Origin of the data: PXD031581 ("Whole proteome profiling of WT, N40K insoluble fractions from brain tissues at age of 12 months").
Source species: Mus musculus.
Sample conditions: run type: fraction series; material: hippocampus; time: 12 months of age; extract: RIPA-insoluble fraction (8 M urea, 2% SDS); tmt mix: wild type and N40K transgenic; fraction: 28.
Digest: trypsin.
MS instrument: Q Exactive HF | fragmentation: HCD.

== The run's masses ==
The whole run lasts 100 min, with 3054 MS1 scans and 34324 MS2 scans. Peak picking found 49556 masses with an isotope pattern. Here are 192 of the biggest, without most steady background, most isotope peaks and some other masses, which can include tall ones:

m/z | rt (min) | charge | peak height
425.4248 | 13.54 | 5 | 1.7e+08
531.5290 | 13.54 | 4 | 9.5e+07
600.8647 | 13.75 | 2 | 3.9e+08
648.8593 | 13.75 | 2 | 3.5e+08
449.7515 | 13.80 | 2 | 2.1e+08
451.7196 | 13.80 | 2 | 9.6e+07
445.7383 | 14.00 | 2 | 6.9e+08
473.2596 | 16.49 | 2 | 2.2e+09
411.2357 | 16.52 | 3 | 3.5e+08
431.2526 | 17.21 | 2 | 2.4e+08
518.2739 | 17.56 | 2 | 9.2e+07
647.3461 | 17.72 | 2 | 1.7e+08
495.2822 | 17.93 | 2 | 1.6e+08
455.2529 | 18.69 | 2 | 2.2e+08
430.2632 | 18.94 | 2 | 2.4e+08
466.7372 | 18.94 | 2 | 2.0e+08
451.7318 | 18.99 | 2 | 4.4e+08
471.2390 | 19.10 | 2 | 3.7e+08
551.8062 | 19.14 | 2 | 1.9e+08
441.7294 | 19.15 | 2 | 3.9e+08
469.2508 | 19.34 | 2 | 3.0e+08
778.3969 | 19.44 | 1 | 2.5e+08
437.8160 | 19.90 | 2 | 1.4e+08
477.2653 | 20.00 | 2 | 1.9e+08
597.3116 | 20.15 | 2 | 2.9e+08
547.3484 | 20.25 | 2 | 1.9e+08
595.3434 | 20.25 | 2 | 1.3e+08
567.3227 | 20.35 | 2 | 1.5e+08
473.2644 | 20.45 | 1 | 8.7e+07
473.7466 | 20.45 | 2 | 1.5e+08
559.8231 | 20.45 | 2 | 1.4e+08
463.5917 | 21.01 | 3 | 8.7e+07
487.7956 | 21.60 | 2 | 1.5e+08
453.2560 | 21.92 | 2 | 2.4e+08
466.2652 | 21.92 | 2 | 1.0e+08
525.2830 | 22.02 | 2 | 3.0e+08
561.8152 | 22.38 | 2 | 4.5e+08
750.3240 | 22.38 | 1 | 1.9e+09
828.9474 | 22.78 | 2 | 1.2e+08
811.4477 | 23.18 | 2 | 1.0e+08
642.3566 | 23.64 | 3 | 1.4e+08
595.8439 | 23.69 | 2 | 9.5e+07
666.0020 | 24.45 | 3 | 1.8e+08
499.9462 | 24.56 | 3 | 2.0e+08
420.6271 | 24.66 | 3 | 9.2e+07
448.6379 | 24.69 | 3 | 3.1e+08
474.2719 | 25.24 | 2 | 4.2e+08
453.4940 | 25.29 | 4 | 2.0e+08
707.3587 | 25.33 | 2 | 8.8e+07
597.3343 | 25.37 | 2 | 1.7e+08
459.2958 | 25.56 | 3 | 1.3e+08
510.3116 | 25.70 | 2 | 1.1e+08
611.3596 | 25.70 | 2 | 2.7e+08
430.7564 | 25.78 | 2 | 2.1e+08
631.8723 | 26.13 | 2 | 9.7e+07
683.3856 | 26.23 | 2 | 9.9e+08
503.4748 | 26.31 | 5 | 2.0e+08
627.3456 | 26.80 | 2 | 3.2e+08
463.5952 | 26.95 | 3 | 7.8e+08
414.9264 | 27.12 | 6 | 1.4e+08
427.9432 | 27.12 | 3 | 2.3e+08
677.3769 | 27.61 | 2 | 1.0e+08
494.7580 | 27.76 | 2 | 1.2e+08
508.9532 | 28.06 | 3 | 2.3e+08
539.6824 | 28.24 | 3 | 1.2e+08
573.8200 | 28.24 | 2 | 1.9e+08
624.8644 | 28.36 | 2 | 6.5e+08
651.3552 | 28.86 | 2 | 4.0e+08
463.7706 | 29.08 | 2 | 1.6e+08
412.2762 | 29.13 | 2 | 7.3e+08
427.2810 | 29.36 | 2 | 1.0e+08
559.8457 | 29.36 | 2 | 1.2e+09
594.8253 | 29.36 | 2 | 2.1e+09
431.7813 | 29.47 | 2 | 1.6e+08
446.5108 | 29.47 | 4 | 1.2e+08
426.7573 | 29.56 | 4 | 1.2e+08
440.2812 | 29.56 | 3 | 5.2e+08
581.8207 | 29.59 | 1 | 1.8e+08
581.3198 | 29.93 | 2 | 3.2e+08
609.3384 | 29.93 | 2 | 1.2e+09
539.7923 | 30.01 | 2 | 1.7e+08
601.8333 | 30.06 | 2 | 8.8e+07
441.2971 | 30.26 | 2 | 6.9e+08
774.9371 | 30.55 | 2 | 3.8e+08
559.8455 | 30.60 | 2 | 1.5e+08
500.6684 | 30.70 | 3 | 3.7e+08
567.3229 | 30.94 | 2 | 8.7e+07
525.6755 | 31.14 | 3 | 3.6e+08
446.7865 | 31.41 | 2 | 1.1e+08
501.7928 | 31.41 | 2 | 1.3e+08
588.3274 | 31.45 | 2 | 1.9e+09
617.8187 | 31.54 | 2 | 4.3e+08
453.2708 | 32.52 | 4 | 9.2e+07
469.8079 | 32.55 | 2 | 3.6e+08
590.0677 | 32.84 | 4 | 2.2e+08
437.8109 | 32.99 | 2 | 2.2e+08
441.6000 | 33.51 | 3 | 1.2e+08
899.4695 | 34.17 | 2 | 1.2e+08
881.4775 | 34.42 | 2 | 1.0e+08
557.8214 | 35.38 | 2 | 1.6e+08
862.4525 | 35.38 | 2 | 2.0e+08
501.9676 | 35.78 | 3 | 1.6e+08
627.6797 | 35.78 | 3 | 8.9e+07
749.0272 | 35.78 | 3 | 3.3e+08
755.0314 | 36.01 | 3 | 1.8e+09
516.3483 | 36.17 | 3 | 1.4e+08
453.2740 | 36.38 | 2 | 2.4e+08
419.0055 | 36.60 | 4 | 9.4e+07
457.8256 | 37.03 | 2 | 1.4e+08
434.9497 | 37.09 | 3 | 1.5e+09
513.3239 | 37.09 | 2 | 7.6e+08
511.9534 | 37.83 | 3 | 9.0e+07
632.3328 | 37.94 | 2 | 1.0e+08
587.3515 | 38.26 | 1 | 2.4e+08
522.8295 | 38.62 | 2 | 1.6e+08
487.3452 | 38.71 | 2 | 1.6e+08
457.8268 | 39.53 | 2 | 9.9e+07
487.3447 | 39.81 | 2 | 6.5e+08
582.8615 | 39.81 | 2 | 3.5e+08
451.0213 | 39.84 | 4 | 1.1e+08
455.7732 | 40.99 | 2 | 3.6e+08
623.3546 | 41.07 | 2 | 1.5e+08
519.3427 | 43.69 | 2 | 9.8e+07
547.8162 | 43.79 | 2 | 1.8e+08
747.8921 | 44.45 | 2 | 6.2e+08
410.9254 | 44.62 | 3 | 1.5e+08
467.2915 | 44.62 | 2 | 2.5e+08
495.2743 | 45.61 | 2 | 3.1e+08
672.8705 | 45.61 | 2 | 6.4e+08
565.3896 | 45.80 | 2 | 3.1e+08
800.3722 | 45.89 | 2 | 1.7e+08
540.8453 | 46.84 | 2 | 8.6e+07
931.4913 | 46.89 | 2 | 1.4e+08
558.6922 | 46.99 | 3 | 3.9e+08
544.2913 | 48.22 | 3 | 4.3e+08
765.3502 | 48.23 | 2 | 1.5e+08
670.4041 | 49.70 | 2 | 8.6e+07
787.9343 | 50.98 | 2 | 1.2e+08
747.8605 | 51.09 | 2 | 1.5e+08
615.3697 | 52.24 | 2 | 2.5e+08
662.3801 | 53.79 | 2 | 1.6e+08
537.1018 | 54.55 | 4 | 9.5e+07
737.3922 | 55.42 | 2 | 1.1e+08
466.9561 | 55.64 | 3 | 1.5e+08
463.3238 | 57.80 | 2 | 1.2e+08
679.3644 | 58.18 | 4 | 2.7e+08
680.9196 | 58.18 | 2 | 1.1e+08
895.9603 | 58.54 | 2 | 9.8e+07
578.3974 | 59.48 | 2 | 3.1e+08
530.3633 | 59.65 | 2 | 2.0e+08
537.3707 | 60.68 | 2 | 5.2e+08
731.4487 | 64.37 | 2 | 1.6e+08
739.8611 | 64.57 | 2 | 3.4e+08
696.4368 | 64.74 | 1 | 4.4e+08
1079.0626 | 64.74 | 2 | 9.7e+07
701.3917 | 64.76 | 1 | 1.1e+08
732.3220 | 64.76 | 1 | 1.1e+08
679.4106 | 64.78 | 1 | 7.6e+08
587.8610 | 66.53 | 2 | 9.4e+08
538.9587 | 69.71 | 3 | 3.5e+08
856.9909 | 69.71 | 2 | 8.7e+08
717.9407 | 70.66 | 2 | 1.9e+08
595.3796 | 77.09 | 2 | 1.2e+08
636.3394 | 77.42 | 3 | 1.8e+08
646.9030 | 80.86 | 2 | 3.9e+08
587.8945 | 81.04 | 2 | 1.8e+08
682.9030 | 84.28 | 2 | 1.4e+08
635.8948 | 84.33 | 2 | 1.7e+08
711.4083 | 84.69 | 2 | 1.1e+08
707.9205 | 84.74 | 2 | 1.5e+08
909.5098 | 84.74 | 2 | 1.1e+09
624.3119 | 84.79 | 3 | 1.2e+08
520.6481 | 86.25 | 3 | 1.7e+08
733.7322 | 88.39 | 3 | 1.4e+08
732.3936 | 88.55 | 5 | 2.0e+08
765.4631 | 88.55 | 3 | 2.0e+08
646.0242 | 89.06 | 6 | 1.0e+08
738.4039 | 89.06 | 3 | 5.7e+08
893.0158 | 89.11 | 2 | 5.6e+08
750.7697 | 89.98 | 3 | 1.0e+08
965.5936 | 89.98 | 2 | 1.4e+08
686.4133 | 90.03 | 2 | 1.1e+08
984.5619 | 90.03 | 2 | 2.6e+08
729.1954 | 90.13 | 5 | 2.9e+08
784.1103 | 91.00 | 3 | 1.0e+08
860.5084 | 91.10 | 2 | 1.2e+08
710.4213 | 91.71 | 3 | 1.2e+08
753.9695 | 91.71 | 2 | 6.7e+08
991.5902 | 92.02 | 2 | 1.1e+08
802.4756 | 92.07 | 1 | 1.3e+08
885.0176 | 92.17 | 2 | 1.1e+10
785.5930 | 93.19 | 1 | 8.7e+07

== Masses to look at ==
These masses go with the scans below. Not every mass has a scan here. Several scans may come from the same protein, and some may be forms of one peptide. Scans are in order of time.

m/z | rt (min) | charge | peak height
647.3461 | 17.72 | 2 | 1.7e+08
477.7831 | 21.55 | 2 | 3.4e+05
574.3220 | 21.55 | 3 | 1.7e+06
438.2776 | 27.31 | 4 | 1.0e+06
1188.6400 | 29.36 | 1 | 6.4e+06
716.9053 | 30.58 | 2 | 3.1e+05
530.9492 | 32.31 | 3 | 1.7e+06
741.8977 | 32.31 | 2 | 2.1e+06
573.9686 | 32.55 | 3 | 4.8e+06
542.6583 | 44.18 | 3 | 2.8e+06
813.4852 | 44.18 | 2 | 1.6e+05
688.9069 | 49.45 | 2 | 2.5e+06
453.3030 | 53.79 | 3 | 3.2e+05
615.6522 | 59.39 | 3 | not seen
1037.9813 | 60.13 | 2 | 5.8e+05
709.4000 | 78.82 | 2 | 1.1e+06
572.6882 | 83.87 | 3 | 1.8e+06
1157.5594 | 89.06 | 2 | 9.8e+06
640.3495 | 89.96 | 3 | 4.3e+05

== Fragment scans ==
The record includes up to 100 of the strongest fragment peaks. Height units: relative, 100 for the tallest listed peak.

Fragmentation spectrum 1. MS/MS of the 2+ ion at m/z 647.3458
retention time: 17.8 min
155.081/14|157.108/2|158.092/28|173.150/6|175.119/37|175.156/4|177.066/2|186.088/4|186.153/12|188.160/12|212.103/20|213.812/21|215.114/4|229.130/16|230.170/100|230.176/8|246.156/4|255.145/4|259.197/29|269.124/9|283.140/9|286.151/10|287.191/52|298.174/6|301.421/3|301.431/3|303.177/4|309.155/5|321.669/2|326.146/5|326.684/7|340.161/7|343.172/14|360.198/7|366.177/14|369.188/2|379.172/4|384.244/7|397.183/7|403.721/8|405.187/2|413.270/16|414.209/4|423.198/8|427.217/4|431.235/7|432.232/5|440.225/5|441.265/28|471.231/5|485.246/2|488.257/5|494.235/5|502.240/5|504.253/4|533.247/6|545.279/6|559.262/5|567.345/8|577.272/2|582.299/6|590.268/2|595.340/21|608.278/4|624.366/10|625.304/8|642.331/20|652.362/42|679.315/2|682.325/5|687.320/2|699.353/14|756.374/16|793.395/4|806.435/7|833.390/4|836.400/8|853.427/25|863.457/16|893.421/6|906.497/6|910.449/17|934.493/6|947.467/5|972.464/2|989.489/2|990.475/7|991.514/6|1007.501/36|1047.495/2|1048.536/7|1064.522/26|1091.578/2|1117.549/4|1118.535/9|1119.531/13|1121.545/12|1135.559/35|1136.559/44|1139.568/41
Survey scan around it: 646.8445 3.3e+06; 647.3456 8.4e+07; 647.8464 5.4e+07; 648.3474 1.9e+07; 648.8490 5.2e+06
Best candidate: [TMT6plex]-GPGPGGPGGAGGAR, very high
Protein: Neurogranin (Nrgn, P60761)
Labelled peaks:
155.081 → PG internal
157.108 → y1-H2O+
158.092 → y1-NH3+
175.119 → y1+
186.088 → GGA internal
212.103 → GPG internal
229.130 → y2-NH3+
230.170 → tag ion
246.156 → y2+
259.197 → a1+
269.124 → GPGG internal
283.140 → PGGA internal
286.151 → y3-NH3+
287.191 → b1+
303.177 → y3+
309.155 → PGPG internal
321.669 → y8++
340.161 → PGGAG internal
343.172 → y4-NH3+
360.198 → y4+
366.177 → PGPGG internal
384.244 → b2+
397.183 → PGGAGG internal
413.270 → a3+
414.209 → y5-NH3+
423.198 → PGGPGG internal
427.217 → y11++
431.235 → y5+
441.265 → b3+
471.231 → y6-NH3+
488.257 → y6+
504.253 → y13++
545.279 → y7+
567.345 → a5+
595.340 → b5+
624.366 → a6+
625.304 → y8-NH3+
642.331 → y8+
652.362 → b6+
682.325 → y9-NH3+
699.353 → y9+
756.374 → y10+
806.435 → b8+
836.400 → y11-NH3+
853.427 → y11+
863.457 → b9+
893.421 → y12-NH3+
906.497 → a10+
910.449 → y12+
934.493 → b10+
990.475 → y13-NH3+
991.514 → b11+
1007.501 → y13+
1048.536 → b12+

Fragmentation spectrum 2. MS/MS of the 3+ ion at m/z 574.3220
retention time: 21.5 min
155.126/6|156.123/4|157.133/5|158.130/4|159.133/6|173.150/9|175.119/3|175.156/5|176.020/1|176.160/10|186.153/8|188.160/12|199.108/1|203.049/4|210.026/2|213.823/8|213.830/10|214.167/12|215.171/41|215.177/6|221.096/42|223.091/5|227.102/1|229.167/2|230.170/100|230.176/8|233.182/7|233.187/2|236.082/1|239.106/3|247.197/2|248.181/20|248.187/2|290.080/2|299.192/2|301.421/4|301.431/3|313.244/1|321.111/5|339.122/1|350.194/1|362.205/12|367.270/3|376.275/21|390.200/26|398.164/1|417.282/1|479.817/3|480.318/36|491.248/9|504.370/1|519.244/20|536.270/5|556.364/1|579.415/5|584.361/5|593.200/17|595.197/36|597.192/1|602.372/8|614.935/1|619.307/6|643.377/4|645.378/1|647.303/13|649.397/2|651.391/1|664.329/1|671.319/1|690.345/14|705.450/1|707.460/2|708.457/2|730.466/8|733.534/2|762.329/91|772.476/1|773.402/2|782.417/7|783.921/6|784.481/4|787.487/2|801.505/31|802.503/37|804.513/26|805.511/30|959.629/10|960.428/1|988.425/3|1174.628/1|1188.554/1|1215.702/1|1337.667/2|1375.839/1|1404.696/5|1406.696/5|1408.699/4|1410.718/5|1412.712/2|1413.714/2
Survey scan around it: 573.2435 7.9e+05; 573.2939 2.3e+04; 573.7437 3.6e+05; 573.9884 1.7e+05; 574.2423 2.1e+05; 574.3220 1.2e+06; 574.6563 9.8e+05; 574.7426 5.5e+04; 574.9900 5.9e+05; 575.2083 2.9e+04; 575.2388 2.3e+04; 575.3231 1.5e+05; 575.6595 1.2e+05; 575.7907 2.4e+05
Best candidate: [TMT6plex]-C[Carbamidomethyl]EQDPEK[TMT6plex]K[TMT6plex], very high
Protein: Exocyst complex component 8 (Exoc8, Q6PGF7)
Labelled peaks:
230.170 → tag ion
362.205 → a1+
367.270 → y2++
376.275 → y1+
390.200 → b1+
480.318 → y4++
491.248 → a2+
519.244 → b2+
584.361 → PEK[TMT6plex] internal
619.307 → a3+
647.303 → b3+
733.534 → y2+
762.329 → b4+
959.629 → y4+
960.428 → a6+
988.425 → b6+

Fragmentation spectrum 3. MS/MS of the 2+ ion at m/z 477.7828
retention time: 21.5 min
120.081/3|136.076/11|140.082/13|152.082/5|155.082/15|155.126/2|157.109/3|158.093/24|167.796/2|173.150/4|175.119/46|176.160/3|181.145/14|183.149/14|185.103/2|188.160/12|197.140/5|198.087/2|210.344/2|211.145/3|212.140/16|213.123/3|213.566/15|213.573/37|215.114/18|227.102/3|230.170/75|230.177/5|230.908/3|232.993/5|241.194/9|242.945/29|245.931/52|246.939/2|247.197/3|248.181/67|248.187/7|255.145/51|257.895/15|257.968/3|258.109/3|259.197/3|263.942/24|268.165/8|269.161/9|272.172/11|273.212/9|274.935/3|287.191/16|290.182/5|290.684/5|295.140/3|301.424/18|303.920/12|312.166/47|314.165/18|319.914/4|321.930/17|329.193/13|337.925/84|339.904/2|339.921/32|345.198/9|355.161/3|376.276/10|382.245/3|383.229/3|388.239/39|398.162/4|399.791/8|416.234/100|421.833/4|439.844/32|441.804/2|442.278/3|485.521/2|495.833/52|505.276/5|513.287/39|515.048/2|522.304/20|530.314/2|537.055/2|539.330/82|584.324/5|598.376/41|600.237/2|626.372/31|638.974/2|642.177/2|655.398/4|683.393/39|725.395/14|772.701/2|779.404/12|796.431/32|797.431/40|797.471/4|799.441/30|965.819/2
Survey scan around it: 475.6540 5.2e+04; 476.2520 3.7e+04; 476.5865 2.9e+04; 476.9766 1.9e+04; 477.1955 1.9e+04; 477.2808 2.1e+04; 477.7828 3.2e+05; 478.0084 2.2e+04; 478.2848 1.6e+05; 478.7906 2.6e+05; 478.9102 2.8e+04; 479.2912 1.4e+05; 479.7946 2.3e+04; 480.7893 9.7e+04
Best candidate: [TMT6plex]-GEPLGPR, very high
Protein: Brefeldin A-inhibited guanine nucleotide-exchange protein 3 (Arfgef3, Q3UGY8)
Labelled peaks:
157.109 → y1-H2O+
158.093 → y1-NH3+
175.119 → y1+
230.170 → tag ion
255.145 → y2-NH3+
259.197 → a1+
268.165 → PLG internal
272.172 → y2+
287.191 → b1+
312.166 → y3-NH3+
329.193 → y3+
388.239 → a2+
416.234 → b2+
442.278 → y4+
513.287 → b3+
522.304 → y5-NH3+
539.330 → y5+
598.376 → a4+
626.372 → b4+
655.398 → a5+
683.393 → b5+

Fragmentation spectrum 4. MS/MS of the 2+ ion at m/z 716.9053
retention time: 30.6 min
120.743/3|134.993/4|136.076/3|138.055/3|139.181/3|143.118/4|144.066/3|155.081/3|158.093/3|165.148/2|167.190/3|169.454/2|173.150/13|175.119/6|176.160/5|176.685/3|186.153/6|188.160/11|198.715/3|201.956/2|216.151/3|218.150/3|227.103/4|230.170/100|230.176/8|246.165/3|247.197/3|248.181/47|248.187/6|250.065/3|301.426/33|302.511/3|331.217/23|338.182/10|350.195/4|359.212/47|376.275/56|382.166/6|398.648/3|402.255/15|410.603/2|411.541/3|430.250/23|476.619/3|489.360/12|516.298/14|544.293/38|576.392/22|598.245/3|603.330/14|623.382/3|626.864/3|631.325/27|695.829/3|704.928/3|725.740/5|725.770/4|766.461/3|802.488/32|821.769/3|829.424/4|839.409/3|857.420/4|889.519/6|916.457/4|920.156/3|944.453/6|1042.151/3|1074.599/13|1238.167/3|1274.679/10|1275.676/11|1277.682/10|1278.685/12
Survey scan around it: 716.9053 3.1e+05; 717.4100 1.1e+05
Best candidate: [TMT6plex]-EANSPESLK[TMT6plex], very high
Protein: Synaptotagmin-4 (Syt4, P40749)
Labelled peaks:
227.103 → PE internal
230.170 → tag ion
331.217 → a1+
359.212 → b1+
376.275 → y1+
402.255 → a2+
430.250 → b2+
489.360 → y2+
516.298 → a3+
544.293 → b3+
576.392 → y3+
603.330 → a4+
631.325 → b4+
802.488 → y5+
829.424 → a6+
839.409 → b6-H2O+
857.420 → b6+
889.519 → y6+
916.457 → a7+
944.453 → b7+
1074.599 → y8+

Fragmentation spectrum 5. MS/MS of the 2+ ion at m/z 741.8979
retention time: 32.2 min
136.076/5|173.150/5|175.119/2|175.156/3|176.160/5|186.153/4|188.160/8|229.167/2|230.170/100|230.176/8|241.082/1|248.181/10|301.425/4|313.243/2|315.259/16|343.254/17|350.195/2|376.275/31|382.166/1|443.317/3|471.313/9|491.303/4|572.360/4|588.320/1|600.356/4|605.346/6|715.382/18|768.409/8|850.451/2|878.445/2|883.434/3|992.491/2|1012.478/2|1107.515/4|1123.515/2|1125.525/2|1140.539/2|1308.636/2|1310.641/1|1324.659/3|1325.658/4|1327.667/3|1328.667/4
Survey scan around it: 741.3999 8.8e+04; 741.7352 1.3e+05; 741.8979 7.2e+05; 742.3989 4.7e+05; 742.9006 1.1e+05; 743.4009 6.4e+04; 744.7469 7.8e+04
Best candidate: [TMT6plex]-IQEDYNDK[TMT6plex], very high
Protein: Gamma-tubulin complex component 2 (Tubgcp2, Q921G8)
Labelled peaks:
136.076 → immonium Y
230.170 → tag ion
315.259 → a1+
343.254 → b1+
376.275 → y1+
443.317 → a2+
471.313 → b2+
491.303 → y2+
572.360 → a3+
588.320 → y3-NH3+
600.356 → b3+
605.346 → y3+
715.382 → b4+
768.409 → y4+
850.451 → a5+
878.445 → b5+
883.434 → y5+
992.491 → b6+
1012.478 → y6+
1107.515 → b7+
1123.515 → y7-NH3+
1140.539 → y7+

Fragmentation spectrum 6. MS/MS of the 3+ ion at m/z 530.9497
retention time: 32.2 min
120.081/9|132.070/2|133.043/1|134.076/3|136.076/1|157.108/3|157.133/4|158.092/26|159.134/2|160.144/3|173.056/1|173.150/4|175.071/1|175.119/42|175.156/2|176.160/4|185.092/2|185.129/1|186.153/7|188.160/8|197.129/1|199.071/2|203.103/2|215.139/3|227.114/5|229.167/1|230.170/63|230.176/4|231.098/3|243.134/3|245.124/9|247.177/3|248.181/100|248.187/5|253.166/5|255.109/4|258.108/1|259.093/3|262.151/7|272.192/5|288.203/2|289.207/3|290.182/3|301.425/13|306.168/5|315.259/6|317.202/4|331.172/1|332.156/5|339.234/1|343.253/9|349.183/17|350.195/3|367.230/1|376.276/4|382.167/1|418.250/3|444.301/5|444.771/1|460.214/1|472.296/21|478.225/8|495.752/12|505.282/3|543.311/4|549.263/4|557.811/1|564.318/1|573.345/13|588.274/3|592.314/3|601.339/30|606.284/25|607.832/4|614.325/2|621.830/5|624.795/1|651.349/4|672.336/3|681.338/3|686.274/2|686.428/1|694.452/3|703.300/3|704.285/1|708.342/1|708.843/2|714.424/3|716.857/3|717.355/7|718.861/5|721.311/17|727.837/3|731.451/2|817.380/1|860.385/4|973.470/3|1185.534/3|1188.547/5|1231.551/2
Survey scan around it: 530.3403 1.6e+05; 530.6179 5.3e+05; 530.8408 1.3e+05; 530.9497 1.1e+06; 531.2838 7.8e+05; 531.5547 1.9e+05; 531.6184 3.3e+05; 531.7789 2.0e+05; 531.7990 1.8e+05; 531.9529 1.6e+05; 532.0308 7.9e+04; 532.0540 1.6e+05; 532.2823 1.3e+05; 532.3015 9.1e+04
Best candidate: [TMT6plex]-LEELRDGAESSR, very high
Protein: Brefeldin A-inhibited guanine nucleotide-exchange protein 3 (Arfgef3, Q3UGY8)
Labelled peaks:
157.108 → y1-H2O+
158.092 → y1-NH3+
173.056 → DG internal
175.071 → SS internal
175.119 → y1+
215.139 → EL-CO internal
230.170 → tag ion
231.098 → EE-CO internal
243.134 → EL internal
245.124 → y2-NH3+
258.108 → GAE internal
259.093 → EE internal
262.151 → y2+
315.259 → a1+
331.172 → y3-H2O+
332.156 → y3-NH3+
343.253 → b1+
349.183 → y3+
444.301 → a2+
460.214 → y4-H2O+
472.296 → b2+
478.225 → y4+
495.752 → y9++
549.263 → y5+
573.345 → a3+
588.274 → y6-H2O+
601.339 → b3+
606.284 → y6+
621.830 → b9++
624.795 → y11++
686.428 → a4+
703.300 → y7-H2O+
704.285 → y7-NH3+
714.424 → b4+
721.311 → y7+
860.385 → y8-NH3+
973.470 → y9-NH3+
1231.551 → y11-NH3+

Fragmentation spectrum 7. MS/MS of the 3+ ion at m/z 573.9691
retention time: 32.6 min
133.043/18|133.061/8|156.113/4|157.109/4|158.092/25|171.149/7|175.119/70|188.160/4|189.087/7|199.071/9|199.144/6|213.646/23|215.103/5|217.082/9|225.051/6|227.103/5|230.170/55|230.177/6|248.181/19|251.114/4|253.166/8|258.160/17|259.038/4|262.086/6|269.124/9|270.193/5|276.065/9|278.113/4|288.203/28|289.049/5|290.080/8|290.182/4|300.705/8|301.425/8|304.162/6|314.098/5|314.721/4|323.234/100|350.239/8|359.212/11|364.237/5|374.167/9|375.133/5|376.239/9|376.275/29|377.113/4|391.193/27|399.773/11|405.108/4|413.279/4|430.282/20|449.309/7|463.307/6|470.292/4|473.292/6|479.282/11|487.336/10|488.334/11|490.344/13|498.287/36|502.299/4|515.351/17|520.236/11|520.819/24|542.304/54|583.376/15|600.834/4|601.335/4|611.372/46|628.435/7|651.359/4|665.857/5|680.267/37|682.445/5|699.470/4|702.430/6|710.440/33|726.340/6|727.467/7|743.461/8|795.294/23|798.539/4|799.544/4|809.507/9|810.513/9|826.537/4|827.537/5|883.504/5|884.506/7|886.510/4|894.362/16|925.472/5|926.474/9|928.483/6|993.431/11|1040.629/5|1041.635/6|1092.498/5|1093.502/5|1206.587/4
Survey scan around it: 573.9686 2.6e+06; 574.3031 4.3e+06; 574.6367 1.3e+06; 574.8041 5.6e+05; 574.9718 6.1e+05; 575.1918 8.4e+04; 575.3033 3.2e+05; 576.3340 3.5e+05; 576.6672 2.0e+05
Best candidate: [TMT6plex]-ERLVVVDC[Carbamidomethyl]ESER, very high
Protein: Glutamate receptor 1 (Gria1, P23818)
Labelled peaks:
133.043 → immonium C(cam)
157.109 → y1-H2O+
158.092 → y1-NH3+
175.119 → y1+
230.170 → tag ion
258.160 → b2++
304.162 → y2+
359.212 → b1+
364.237 → b4++
374.167 → y3-NH3+
375.133 → VDC[Carbamidomethyl] internal
377.113 → C[Carbamidomethyl]ES internal
391.193 → y3+
405.108 → DC[Carbamidomethyl]E internal
463.307 → b6++
498.287 → b2-NH3+
520.236 → y4+
520.819 → b7++
600.834 → b8++
601.335 → b8++ M+1
611.372 → b3-NH3+
680.267 → y5+
699.470 → a4+
710.440 → b4-NH3+
727.467 → b4+
795.294 → y6+
798.539 → a5+
809.507 → b5-NH3+
810.513 → b5-NH3+ M+1
826.537 → b5+
894.362 → y7+
993.431 → y8+
1040.629 → b7+
1041.635 → b7+ M+1
1092.498 → y9+
1093.502 → y9+ M+1

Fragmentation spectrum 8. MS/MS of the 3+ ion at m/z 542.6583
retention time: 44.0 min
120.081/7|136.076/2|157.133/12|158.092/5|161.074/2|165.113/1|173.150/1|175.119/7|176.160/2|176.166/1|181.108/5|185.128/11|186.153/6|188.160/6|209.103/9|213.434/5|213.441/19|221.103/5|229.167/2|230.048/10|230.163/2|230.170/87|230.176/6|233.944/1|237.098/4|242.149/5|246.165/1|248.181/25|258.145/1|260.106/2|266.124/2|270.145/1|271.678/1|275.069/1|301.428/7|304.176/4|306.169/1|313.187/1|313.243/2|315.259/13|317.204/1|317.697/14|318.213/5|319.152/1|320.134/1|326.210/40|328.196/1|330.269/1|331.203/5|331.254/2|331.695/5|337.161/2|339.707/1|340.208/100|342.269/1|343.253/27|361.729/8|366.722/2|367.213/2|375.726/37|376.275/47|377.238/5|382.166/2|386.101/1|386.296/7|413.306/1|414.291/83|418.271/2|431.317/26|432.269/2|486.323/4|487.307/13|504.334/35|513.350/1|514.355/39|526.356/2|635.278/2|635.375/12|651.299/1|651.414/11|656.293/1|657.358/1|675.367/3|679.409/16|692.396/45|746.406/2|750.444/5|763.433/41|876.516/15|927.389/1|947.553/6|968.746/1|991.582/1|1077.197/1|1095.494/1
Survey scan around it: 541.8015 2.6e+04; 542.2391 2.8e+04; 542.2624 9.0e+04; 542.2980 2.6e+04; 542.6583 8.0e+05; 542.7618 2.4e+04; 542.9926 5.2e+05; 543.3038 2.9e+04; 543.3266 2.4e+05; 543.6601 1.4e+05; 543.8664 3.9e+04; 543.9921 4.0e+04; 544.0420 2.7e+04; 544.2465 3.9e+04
Best candidate: [TMT6plex]-LAQHALAGMQK[TMT6plex], very high
Protein: Brefeldin A-inhibited guanine nucleotide-exchange protein 3 (Arfgef3, Q3UGY8)
Labelled peaks:
157.133 → AL-CO internal
181.108 → HA-CO internal
185.128 → AL internal
209.103 → HA internal
230.170 → tag ion
242.149 → LAG internal
260.106 → MQ internal
266.124 → QH internal
313.187 → ALAG internal
315.259 → a1+
331.203 → b4-H2O++
331.695 → b4-NH3++
337.161 → AQH internal
340.208 → b4++
343.253 → b1+
366.722 → b5-H2O++
367.213 → b5-NH3++
375.726 → b5++
376.275 → y1+
386.296 → a2+
414.291 → b2+
432.269 → b6++
486.323 → y2-H2O+
487.307 → y2-NH3+
504.334 → y2+
514.355 → a3+
635.375 → y3+
651.414 → a4+
675.367 → y4-NH3+
679.409 → b4+
692.396 → y4+
746.406 → y5-NH3+
750.444 → b5+
763.433 → y5+
876.516 → y6+
947.553 → y7+
991.582 → b8+

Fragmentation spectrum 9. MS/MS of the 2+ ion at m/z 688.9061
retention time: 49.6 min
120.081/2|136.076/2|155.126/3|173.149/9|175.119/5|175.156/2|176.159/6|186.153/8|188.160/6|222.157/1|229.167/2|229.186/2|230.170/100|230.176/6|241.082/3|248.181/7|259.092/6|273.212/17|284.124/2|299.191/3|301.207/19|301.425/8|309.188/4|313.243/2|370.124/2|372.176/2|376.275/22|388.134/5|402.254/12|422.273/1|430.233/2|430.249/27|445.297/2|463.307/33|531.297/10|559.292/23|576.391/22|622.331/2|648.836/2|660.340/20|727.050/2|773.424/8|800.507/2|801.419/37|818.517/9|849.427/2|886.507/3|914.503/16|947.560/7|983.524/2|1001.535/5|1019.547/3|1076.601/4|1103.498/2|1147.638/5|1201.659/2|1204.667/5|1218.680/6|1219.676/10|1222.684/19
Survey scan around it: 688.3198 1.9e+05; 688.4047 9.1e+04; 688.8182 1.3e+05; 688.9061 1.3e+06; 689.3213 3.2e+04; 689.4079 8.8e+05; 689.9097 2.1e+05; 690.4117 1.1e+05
Best candidate: [TMT6plex]-AEEELLSK[TMT6plex], very high
Protein: MAP7 domain-containing protein 2 (Map7d2, A2AG50)
Labelled peaks:
230.170 → tag ion
241.082 → EE-H2O internal
259.092 → EE internal
273.212 → a1+
301.207 → b1+
370.124 → EEE-H2O internal
372.176 → EEL internal
376.275 → y1+
388.134 → EEE internal
402.254 → a2+
430.249 → b2+
445.297 → y2-H2O+
463.307 → y2+
531.297 → a3+
559.292 → b3+
576.391 → y3+
773.424 → a5+
800.507 → y5-H2O+
801.419 → b5+
818.517 → y5+
886.507 → a6+
914.503 → b6+
947.560 → y6+
983.524 → b7-H2O+
1001.535 → b7+
1076.601 → y7+

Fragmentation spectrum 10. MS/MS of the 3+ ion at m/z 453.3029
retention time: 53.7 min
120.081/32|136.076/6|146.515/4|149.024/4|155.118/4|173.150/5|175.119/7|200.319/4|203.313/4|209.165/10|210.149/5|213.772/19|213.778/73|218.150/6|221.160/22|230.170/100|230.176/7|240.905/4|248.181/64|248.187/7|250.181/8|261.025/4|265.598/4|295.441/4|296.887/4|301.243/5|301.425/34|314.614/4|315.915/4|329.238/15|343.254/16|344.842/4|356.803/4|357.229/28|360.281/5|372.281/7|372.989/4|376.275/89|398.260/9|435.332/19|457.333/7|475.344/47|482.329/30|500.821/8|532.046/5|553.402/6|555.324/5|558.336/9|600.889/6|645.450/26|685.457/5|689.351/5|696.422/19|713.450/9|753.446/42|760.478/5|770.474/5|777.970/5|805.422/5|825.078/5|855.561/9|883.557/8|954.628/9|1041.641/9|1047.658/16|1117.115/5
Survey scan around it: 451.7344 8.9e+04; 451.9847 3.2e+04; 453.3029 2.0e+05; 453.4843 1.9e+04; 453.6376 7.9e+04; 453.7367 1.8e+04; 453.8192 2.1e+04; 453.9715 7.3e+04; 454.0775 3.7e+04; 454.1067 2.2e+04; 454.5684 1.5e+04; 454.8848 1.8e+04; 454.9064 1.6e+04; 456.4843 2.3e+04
Best candidate: [TMT6plex]-IRVDGLVK[TMT6plex], very high
Protein: Dynein regulatory complex subunit 7 (Drc7, Q6V3W6)
Labelled peaks:
230.170 → tag ion
250.181 → b2++
343.254 → b1+
357.229 → b4++
376.275 → y1+
457.333 → y2-H2O+
475.344 → y2+
482.329 → b2-NH3+
645.450 → y4+
685.457 → a4+
696.422 → b4-NH3+
713.450 → b4+
753.446 → b5-NH3+
760.478 → y5+
770.474 → b5+
855.561 → a6+
883.557 → b6+

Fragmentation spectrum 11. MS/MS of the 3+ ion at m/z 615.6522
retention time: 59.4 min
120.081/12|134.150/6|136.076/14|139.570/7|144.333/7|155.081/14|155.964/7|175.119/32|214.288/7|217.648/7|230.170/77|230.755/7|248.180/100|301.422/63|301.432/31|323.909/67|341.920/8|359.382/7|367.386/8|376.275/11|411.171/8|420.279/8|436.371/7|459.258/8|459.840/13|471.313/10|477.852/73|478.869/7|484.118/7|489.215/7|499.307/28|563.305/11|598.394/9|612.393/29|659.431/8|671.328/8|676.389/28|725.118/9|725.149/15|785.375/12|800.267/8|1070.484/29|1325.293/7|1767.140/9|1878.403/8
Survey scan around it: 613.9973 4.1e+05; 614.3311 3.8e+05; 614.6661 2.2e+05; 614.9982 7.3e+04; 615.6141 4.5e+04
Best candidate: [TMT6plex]-M[Oxidation]SVIVPGMNMVHER, high
Protein: Tubby protein (Tub, P50586)
Labelled peaks:
175.119 → y1+
230.170 → tag ion
499.307 → b3-CH4SO+
563.305 → b3+
612.393 → b4-CH4SO+
671.328 → y5+
676.389 → b4+
785.375 → y6+
1070.484 → y9+

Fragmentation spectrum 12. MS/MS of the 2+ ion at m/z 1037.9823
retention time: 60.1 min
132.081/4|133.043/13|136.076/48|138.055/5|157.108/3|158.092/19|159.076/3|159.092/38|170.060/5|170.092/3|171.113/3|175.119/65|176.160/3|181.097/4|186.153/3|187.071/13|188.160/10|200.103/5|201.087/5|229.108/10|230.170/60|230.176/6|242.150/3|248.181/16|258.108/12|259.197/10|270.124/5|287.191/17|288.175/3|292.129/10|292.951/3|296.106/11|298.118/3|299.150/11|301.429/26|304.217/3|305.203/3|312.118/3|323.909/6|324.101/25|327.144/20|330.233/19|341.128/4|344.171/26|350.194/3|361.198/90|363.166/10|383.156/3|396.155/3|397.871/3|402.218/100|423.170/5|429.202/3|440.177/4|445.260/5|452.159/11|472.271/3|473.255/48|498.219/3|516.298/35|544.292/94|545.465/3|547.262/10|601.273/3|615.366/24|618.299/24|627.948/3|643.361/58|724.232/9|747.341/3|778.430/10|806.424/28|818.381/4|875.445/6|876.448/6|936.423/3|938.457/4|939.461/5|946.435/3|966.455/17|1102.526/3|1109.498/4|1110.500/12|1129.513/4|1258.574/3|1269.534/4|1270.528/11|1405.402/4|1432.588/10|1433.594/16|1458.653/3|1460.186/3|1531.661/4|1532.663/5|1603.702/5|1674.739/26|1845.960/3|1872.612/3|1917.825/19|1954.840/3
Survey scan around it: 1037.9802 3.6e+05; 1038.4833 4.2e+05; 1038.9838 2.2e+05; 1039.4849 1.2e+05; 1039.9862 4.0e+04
Best candidate: [TMT6plex]-GDAAVYC[Carbamidomethyl]YQAEAGEWR, very high
Protein: Kelch repeat and BTB domain-containing protein 11 (Kbtbd11, Q8BNW9)
Labelled peaks:
133.043 → immonium C(cam)
136.076 → immonium Y
157.108 → y1-H2O+
158.092 → y1-NH3+
159.076 → DA-CO internal
159.092 → immonium W
171.113 → AV internal
175.119 → y1+
187.071 → DA internal
200.103 → QA internal
201.087 → AE internal
230.170 → tag ion
242.150 → AAV internal
258.108 → DAA internal
259.197 → a1+
287.191 → b1+
292.129 → YQ internal
296.106 → YC[Carbamidomethyl]-CO internal
324.101 → YC[Carbamidomethyl] internal
344.171 → y2-NH3+
361.198 → y2+
363.166 → YQA internal
402.218 → b2+
423.170 → VYC[Carbamidomethyl] internal
445.260 → a3+
452.159 → C[Carbamidomethyl]YQ internal
473.255 → b3+
516.298 → a4+
544.292 → b4+
547.262 → y4+
601.273 → y5-NH3+
615.366 → a5+
618.299 → y5+
643.361 → b5+
747.341 → y6+
778.430 → a6+
806.424 → b6+
818.381 → y7+
938.457 → a7+
939.461 → a7+ M+1
946.435 → y8+
966.455 → b7+
1109.498 → y9+
1129.513 → b8+
1269.534 → y10+
1432.588 → y11+
1433.594 → y11+ M+1
1531.661 → y12+
1532.663 → y12+ M+1

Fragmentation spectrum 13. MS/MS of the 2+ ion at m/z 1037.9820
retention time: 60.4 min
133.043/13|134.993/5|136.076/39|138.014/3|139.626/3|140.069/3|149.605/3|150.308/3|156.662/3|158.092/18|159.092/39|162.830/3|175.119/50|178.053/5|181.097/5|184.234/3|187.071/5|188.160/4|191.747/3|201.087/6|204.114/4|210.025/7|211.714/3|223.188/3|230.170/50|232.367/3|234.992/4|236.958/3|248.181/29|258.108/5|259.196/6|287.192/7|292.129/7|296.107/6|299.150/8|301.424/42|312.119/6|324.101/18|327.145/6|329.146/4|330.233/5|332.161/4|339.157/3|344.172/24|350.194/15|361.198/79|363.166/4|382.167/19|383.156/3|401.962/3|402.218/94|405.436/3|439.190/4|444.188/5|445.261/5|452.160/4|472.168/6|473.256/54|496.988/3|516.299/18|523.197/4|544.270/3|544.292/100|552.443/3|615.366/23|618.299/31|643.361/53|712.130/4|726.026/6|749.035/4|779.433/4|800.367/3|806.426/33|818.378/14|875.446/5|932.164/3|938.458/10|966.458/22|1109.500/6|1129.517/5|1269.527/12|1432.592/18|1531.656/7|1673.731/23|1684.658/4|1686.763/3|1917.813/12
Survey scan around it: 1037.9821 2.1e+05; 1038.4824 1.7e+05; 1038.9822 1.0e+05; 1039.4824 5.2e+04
Same precursor as scan 12 and at about the same time. The peaks in common include scan 12's y1+, y2+, y5+, y7+, y9+, y10+, y11+ and y12+.
Best candidate: [TMT6plex]-GDAAVYC[Carbamidomethyl]YQAEAGEWR, very high
Protein: Kelch repeat and BTB domain-containing protein 11 (Kbtbd11, Q8BNW9)
Labelled peaks:
133.043 → immonium C(cam)
136.076 → immonium Y
158.092 → y1-NH3+
159.092 → immonium W
175.119 → y1+
187.071 → DA internal
201.087 → AE internal
230.170 → tag ion
258.108 → DAA internal
259.196 → a1+
287.192 → b1+
292.129 → YQ internal
296.107 → YC[Carbamidomethyl]-CO internal
324.101 → YC[Carbamidomethyl] internal
329.146 → QAE internal
344.172 → y2-NH3+
361.198 → y2+
363.166 → YQA internal
402.218 → b2+
444.188 → AGEW internal
445.261 → a3+
452.160 → C[Carbamidomethyl]YQ internal
473.256 → b3+
516.299 → a4+
523.197 → C[Carbamidomethyl]YQA internal
544.292 → b4+
615.366 → a5+
618.299 → y5+
643.361 → b5+
800.367 → y7-H2O+
806.426 → b6+
818.378 → y7+
938.458 → a7+
966.458 → b7+
1109.500 → y9+
1129.517 → b8+
1269.527 → y10+
1432.592 → y11+
1531.656 → y12+
1673.731 → y14+

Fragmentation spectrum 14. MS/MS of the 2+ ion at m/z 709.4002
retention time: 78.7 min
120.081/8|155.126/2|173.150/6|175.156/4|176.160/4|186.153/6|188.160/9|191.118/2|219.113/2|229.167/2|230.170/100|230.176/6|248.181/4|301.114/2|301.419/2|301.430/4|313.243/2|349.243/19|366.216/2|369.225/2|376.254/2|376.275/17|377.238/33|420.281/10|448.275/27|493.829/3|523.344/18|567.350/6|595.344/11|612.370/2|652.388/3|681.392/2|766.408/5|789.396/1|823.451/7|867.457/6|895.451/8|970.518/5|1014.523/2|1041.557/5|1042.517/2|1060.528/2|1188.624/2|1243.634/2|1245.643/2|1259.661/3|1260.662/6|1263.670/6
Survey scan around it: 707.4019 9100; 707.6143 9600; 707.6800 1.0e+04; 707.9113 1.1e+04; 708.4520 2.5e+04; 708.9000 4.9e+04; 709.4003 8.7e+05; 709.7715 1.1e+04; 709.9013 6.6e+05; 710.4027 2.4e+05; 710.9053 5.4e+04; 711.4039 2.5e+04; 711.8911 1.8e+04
Best candidate: [TMT6plex]-FAFNGEFK[TMT6plex], very high
Protein: Inorganic pyrophosphatase 2, mitochondrial (Ppa2, Q91VM9)
Labelled peaks:
120.081 → immonium F
191.118 → AF-CO internal
219.113 → AF internal
230.170 → tag ion
301.114 → NGE internal
349.243 → a1+
376.275 → y1+
377.238 → b1+
420.281 → a2+
448.275 → b2+
523.344 → y2+
567.350 → a3+
595.344 → b3+
652.388 → y3+
766.408 → b5+
823.451 → y5+
867.457 → a6+
895.451 → b6+
970.518 → y6+
1014.523 → a7+
1041.557 → y7+
1042.517 → b7+

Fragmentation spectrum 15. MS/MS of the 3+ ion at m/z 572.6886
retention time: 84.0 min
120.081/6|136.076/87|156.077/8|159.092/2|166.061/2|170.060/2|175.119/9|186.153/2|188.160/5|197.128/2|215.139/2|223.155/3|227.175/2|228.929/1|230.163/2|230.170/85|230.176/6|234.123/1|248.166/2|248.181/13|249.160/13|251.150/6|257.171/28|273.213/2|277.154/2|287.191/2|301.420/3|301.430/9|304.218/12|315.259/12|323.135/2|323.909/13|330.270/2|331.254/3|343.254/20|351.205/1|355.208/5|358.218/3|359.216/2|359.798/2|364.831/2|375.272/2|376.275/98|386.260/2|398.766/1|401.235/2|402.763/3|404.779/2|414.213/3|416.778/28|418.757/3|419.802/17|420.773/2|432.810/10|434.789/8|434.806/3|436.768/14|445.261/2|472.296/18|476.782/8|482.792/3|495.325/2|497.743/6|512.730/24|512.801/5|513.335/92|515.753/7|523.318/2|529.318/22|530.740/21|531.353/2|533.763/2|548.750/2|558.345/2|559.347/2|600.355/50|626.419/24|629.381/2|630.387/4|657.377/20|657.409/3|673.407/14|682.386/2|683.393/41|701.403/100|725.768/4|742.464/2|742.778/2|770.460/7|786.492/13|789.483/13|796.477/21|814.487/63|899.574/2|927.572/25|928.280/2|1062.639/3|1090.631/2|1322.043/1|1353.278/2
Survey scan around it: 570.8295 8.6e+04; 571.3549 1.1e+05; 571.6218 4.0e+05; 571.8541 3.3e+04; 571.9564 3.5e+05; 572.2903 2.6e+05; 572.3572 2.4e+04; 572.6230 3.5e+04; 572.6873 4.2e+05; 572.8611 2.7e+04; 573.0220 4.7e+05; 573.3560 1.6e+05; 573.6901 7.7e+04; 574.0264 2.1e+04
Best candidate: [TMT6plex]-IEGATLLYIHK[TMT6plex], very high
Protein: Exocyst complex component 8 (Exoc8, Q6PGF7)
Labelled peaks:
136.076 → immonium Y
197.128 → TL-H2O internal
215.139 → TL internal
223.155 → IH-CO internal
227.175 → LL internal
230.170 → tag ion
249.160 → LY-CO internal
251.150 → IH internal
257.171 → y2++
277.154 → LY internal
315.259 → a1+
343.254 → b1+
376.275 → y1+
414.213 → YIH internal
472.296 → b2+
495.325 → y2-H2O+
513.335 → y2+
529.318 → b3+
600.355 → b4+
626.419 → y3+
673.407 → a5+
683.393 → b5-H2O+
701.403 → b5+
786.492 → a6+
789.483 → y4+
796.477 → b6-H2O+
814.487 → b6+
899.574 → a7+
927.572 → b7+
1062.639 → a8+
1090.631 → b8+

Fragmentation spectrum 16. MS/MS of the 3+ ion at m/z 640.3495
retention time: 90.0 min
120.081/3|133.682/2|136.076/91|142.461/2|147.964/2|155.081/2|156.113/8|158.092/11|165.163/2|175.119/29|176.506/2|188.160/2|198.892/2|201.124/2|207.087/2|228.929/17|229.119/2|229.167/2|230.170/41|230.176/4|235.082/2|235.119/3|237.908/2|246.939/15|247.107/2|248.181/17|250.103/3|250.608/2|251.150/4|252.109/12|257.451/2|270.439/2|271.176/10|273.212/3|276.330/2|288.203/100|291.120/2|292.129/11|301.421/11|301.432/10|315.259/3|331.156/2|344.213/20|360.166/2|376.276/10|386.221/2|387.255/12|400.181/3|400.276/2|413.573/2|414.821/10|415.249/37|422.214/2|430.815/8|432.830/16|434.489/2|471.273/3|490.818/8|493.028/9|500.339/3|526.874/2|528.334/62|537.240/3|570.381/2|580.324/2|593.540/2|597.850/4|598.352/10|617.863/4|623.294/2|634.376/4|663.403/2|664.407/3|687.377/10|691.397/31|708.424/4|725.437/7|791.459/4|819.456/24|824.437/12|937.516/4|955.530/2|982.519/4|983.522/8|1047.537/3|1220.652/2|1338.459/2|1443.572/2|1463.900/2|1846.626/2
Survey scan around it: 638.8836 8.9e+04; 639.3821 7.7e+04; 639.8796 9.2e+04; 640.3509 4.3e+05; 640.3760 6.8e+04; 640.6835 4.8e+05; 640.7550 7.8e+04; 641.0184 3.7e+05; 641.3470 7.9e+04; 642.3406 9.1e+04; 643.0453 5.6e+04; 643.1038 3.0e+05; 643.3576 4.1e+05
Best candidate: [TMT6plex]-NALYQYLHNGLDLR, very high
Protein: Inositol hexakisphosphate kinase 1 (Ip6k1, Q6PD10)
Labelled peaks:
136.076 → immonium Y
158.092 → y1-NH3+
175.119 → y1+
201.124 → LD-CO internal
229.119 → LD internal
230.170 → tag ion
251.150 → LH internal
252.109 → HN internal
271.176 → y2-NH3+
288.203 → y2+
292.129 → YQ internal
344.213 → b1+
387.255 → a2+
400.181 → NGLD internal
415.249 → b2+
422.214 → LHNG internal
500.339 → a3+
528.334 → b3+
663.403 → a4+
687.377 → y6+
691.397 → b4+
791.459 → a5+
819.456 → b5+
824.437 → y7+
937.516 → y8+
982.519 → b6+

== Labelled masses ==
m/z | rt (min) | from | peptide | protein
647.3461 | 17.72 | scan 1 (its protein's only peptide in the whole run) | [TMT6plex]-GPGPGGPGGAGGAR | Nrgn (rests on one peptide)
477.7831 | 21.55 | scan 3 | [TMT6plex]-GEPLGPR | Arfgef3
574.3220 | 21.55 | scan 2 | [TMT6plex]-C[Carbamidomethyl]EQDPEK[TMT6plex]K[TMT6plex] | Exoc8
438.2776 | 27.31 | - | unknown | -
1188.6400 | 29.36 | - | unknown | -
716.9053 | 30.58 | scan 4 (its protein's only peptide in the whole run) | [TMT6plex]-EANSPESLK[TMT6plex] | Syt4 (rests on one peptide)
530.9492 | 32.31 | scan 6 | [TMT6plex]-LEELRDGAESSR | Arfgef3
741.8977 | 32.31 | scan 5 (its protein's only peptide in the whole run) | [TMT6plex]-IQEDYNDK[TMT6plex] | Tubgcp2 (rests on one peptide)
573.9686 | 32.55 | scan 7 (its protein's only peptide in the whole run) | [TMT6plex]-ERLVVVDC[Carbamidomethyl]ESER | Gria1 (rests on one peptide)
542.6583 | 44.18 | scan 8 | [TMT6plex]-LAQHALAGMQK[TMT6plex] | Arfgef3
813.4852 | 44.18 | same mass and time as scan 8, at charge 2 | [TMT6plex]-LAQHALAGMQK[TMT6plex] | Arfgef3
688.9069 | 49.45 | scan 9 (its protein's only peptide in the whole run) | [TMT6plex]-AEEELLSK[TMT6plex] | Map7d2 (rests on one peptide)
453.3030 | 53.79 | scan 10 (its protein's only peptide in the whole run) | [TMT6plex]-IRVDGLVK[TMT6plex] | Drc7 (rests on one peptide)
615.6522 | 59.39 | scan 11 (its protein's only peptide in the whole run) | [TMT6plex]-M[Oxidation]SVIVPGMNMVHER | Tub (rests on one peptide)
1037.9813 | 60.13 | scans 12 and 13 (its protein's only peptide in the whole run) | [TMT6plex]-GDAAVYC[Carbamidomethyl]YQAEAGEWR | Kbtbd11 (rests on one peptide)
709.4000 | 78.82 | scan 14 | [TMT6plex]-FAFNGEFK[TMT6plex] | Ppa2
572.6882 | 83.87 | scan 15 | [TMT6plex]-IEGATLLYIHK[TMT6plex] | Exoc8
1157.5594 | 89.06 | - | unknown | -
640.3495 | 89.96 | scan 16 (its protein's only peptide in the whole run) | [TMT6plex]-NALYQYLHNGLDLR | Ip6k1 (rests on one peptide)

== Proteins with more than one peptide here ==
- Scans 2 and 15: 2 peptides of Exocyst complex component 8 (Exoc8, Q6PGF7). These scans cover residues 439-449 and 655-662 of its 716 residues.
- Scans 3, 6 and 8: 3 peptides of Brefeldin A-inhibited guanine nucleotide-exchange protein 3 (Arfgef3, Q3UGY8). These scans cover residues 64-74, 458-469 and 2044-2050 of its 2170 residues.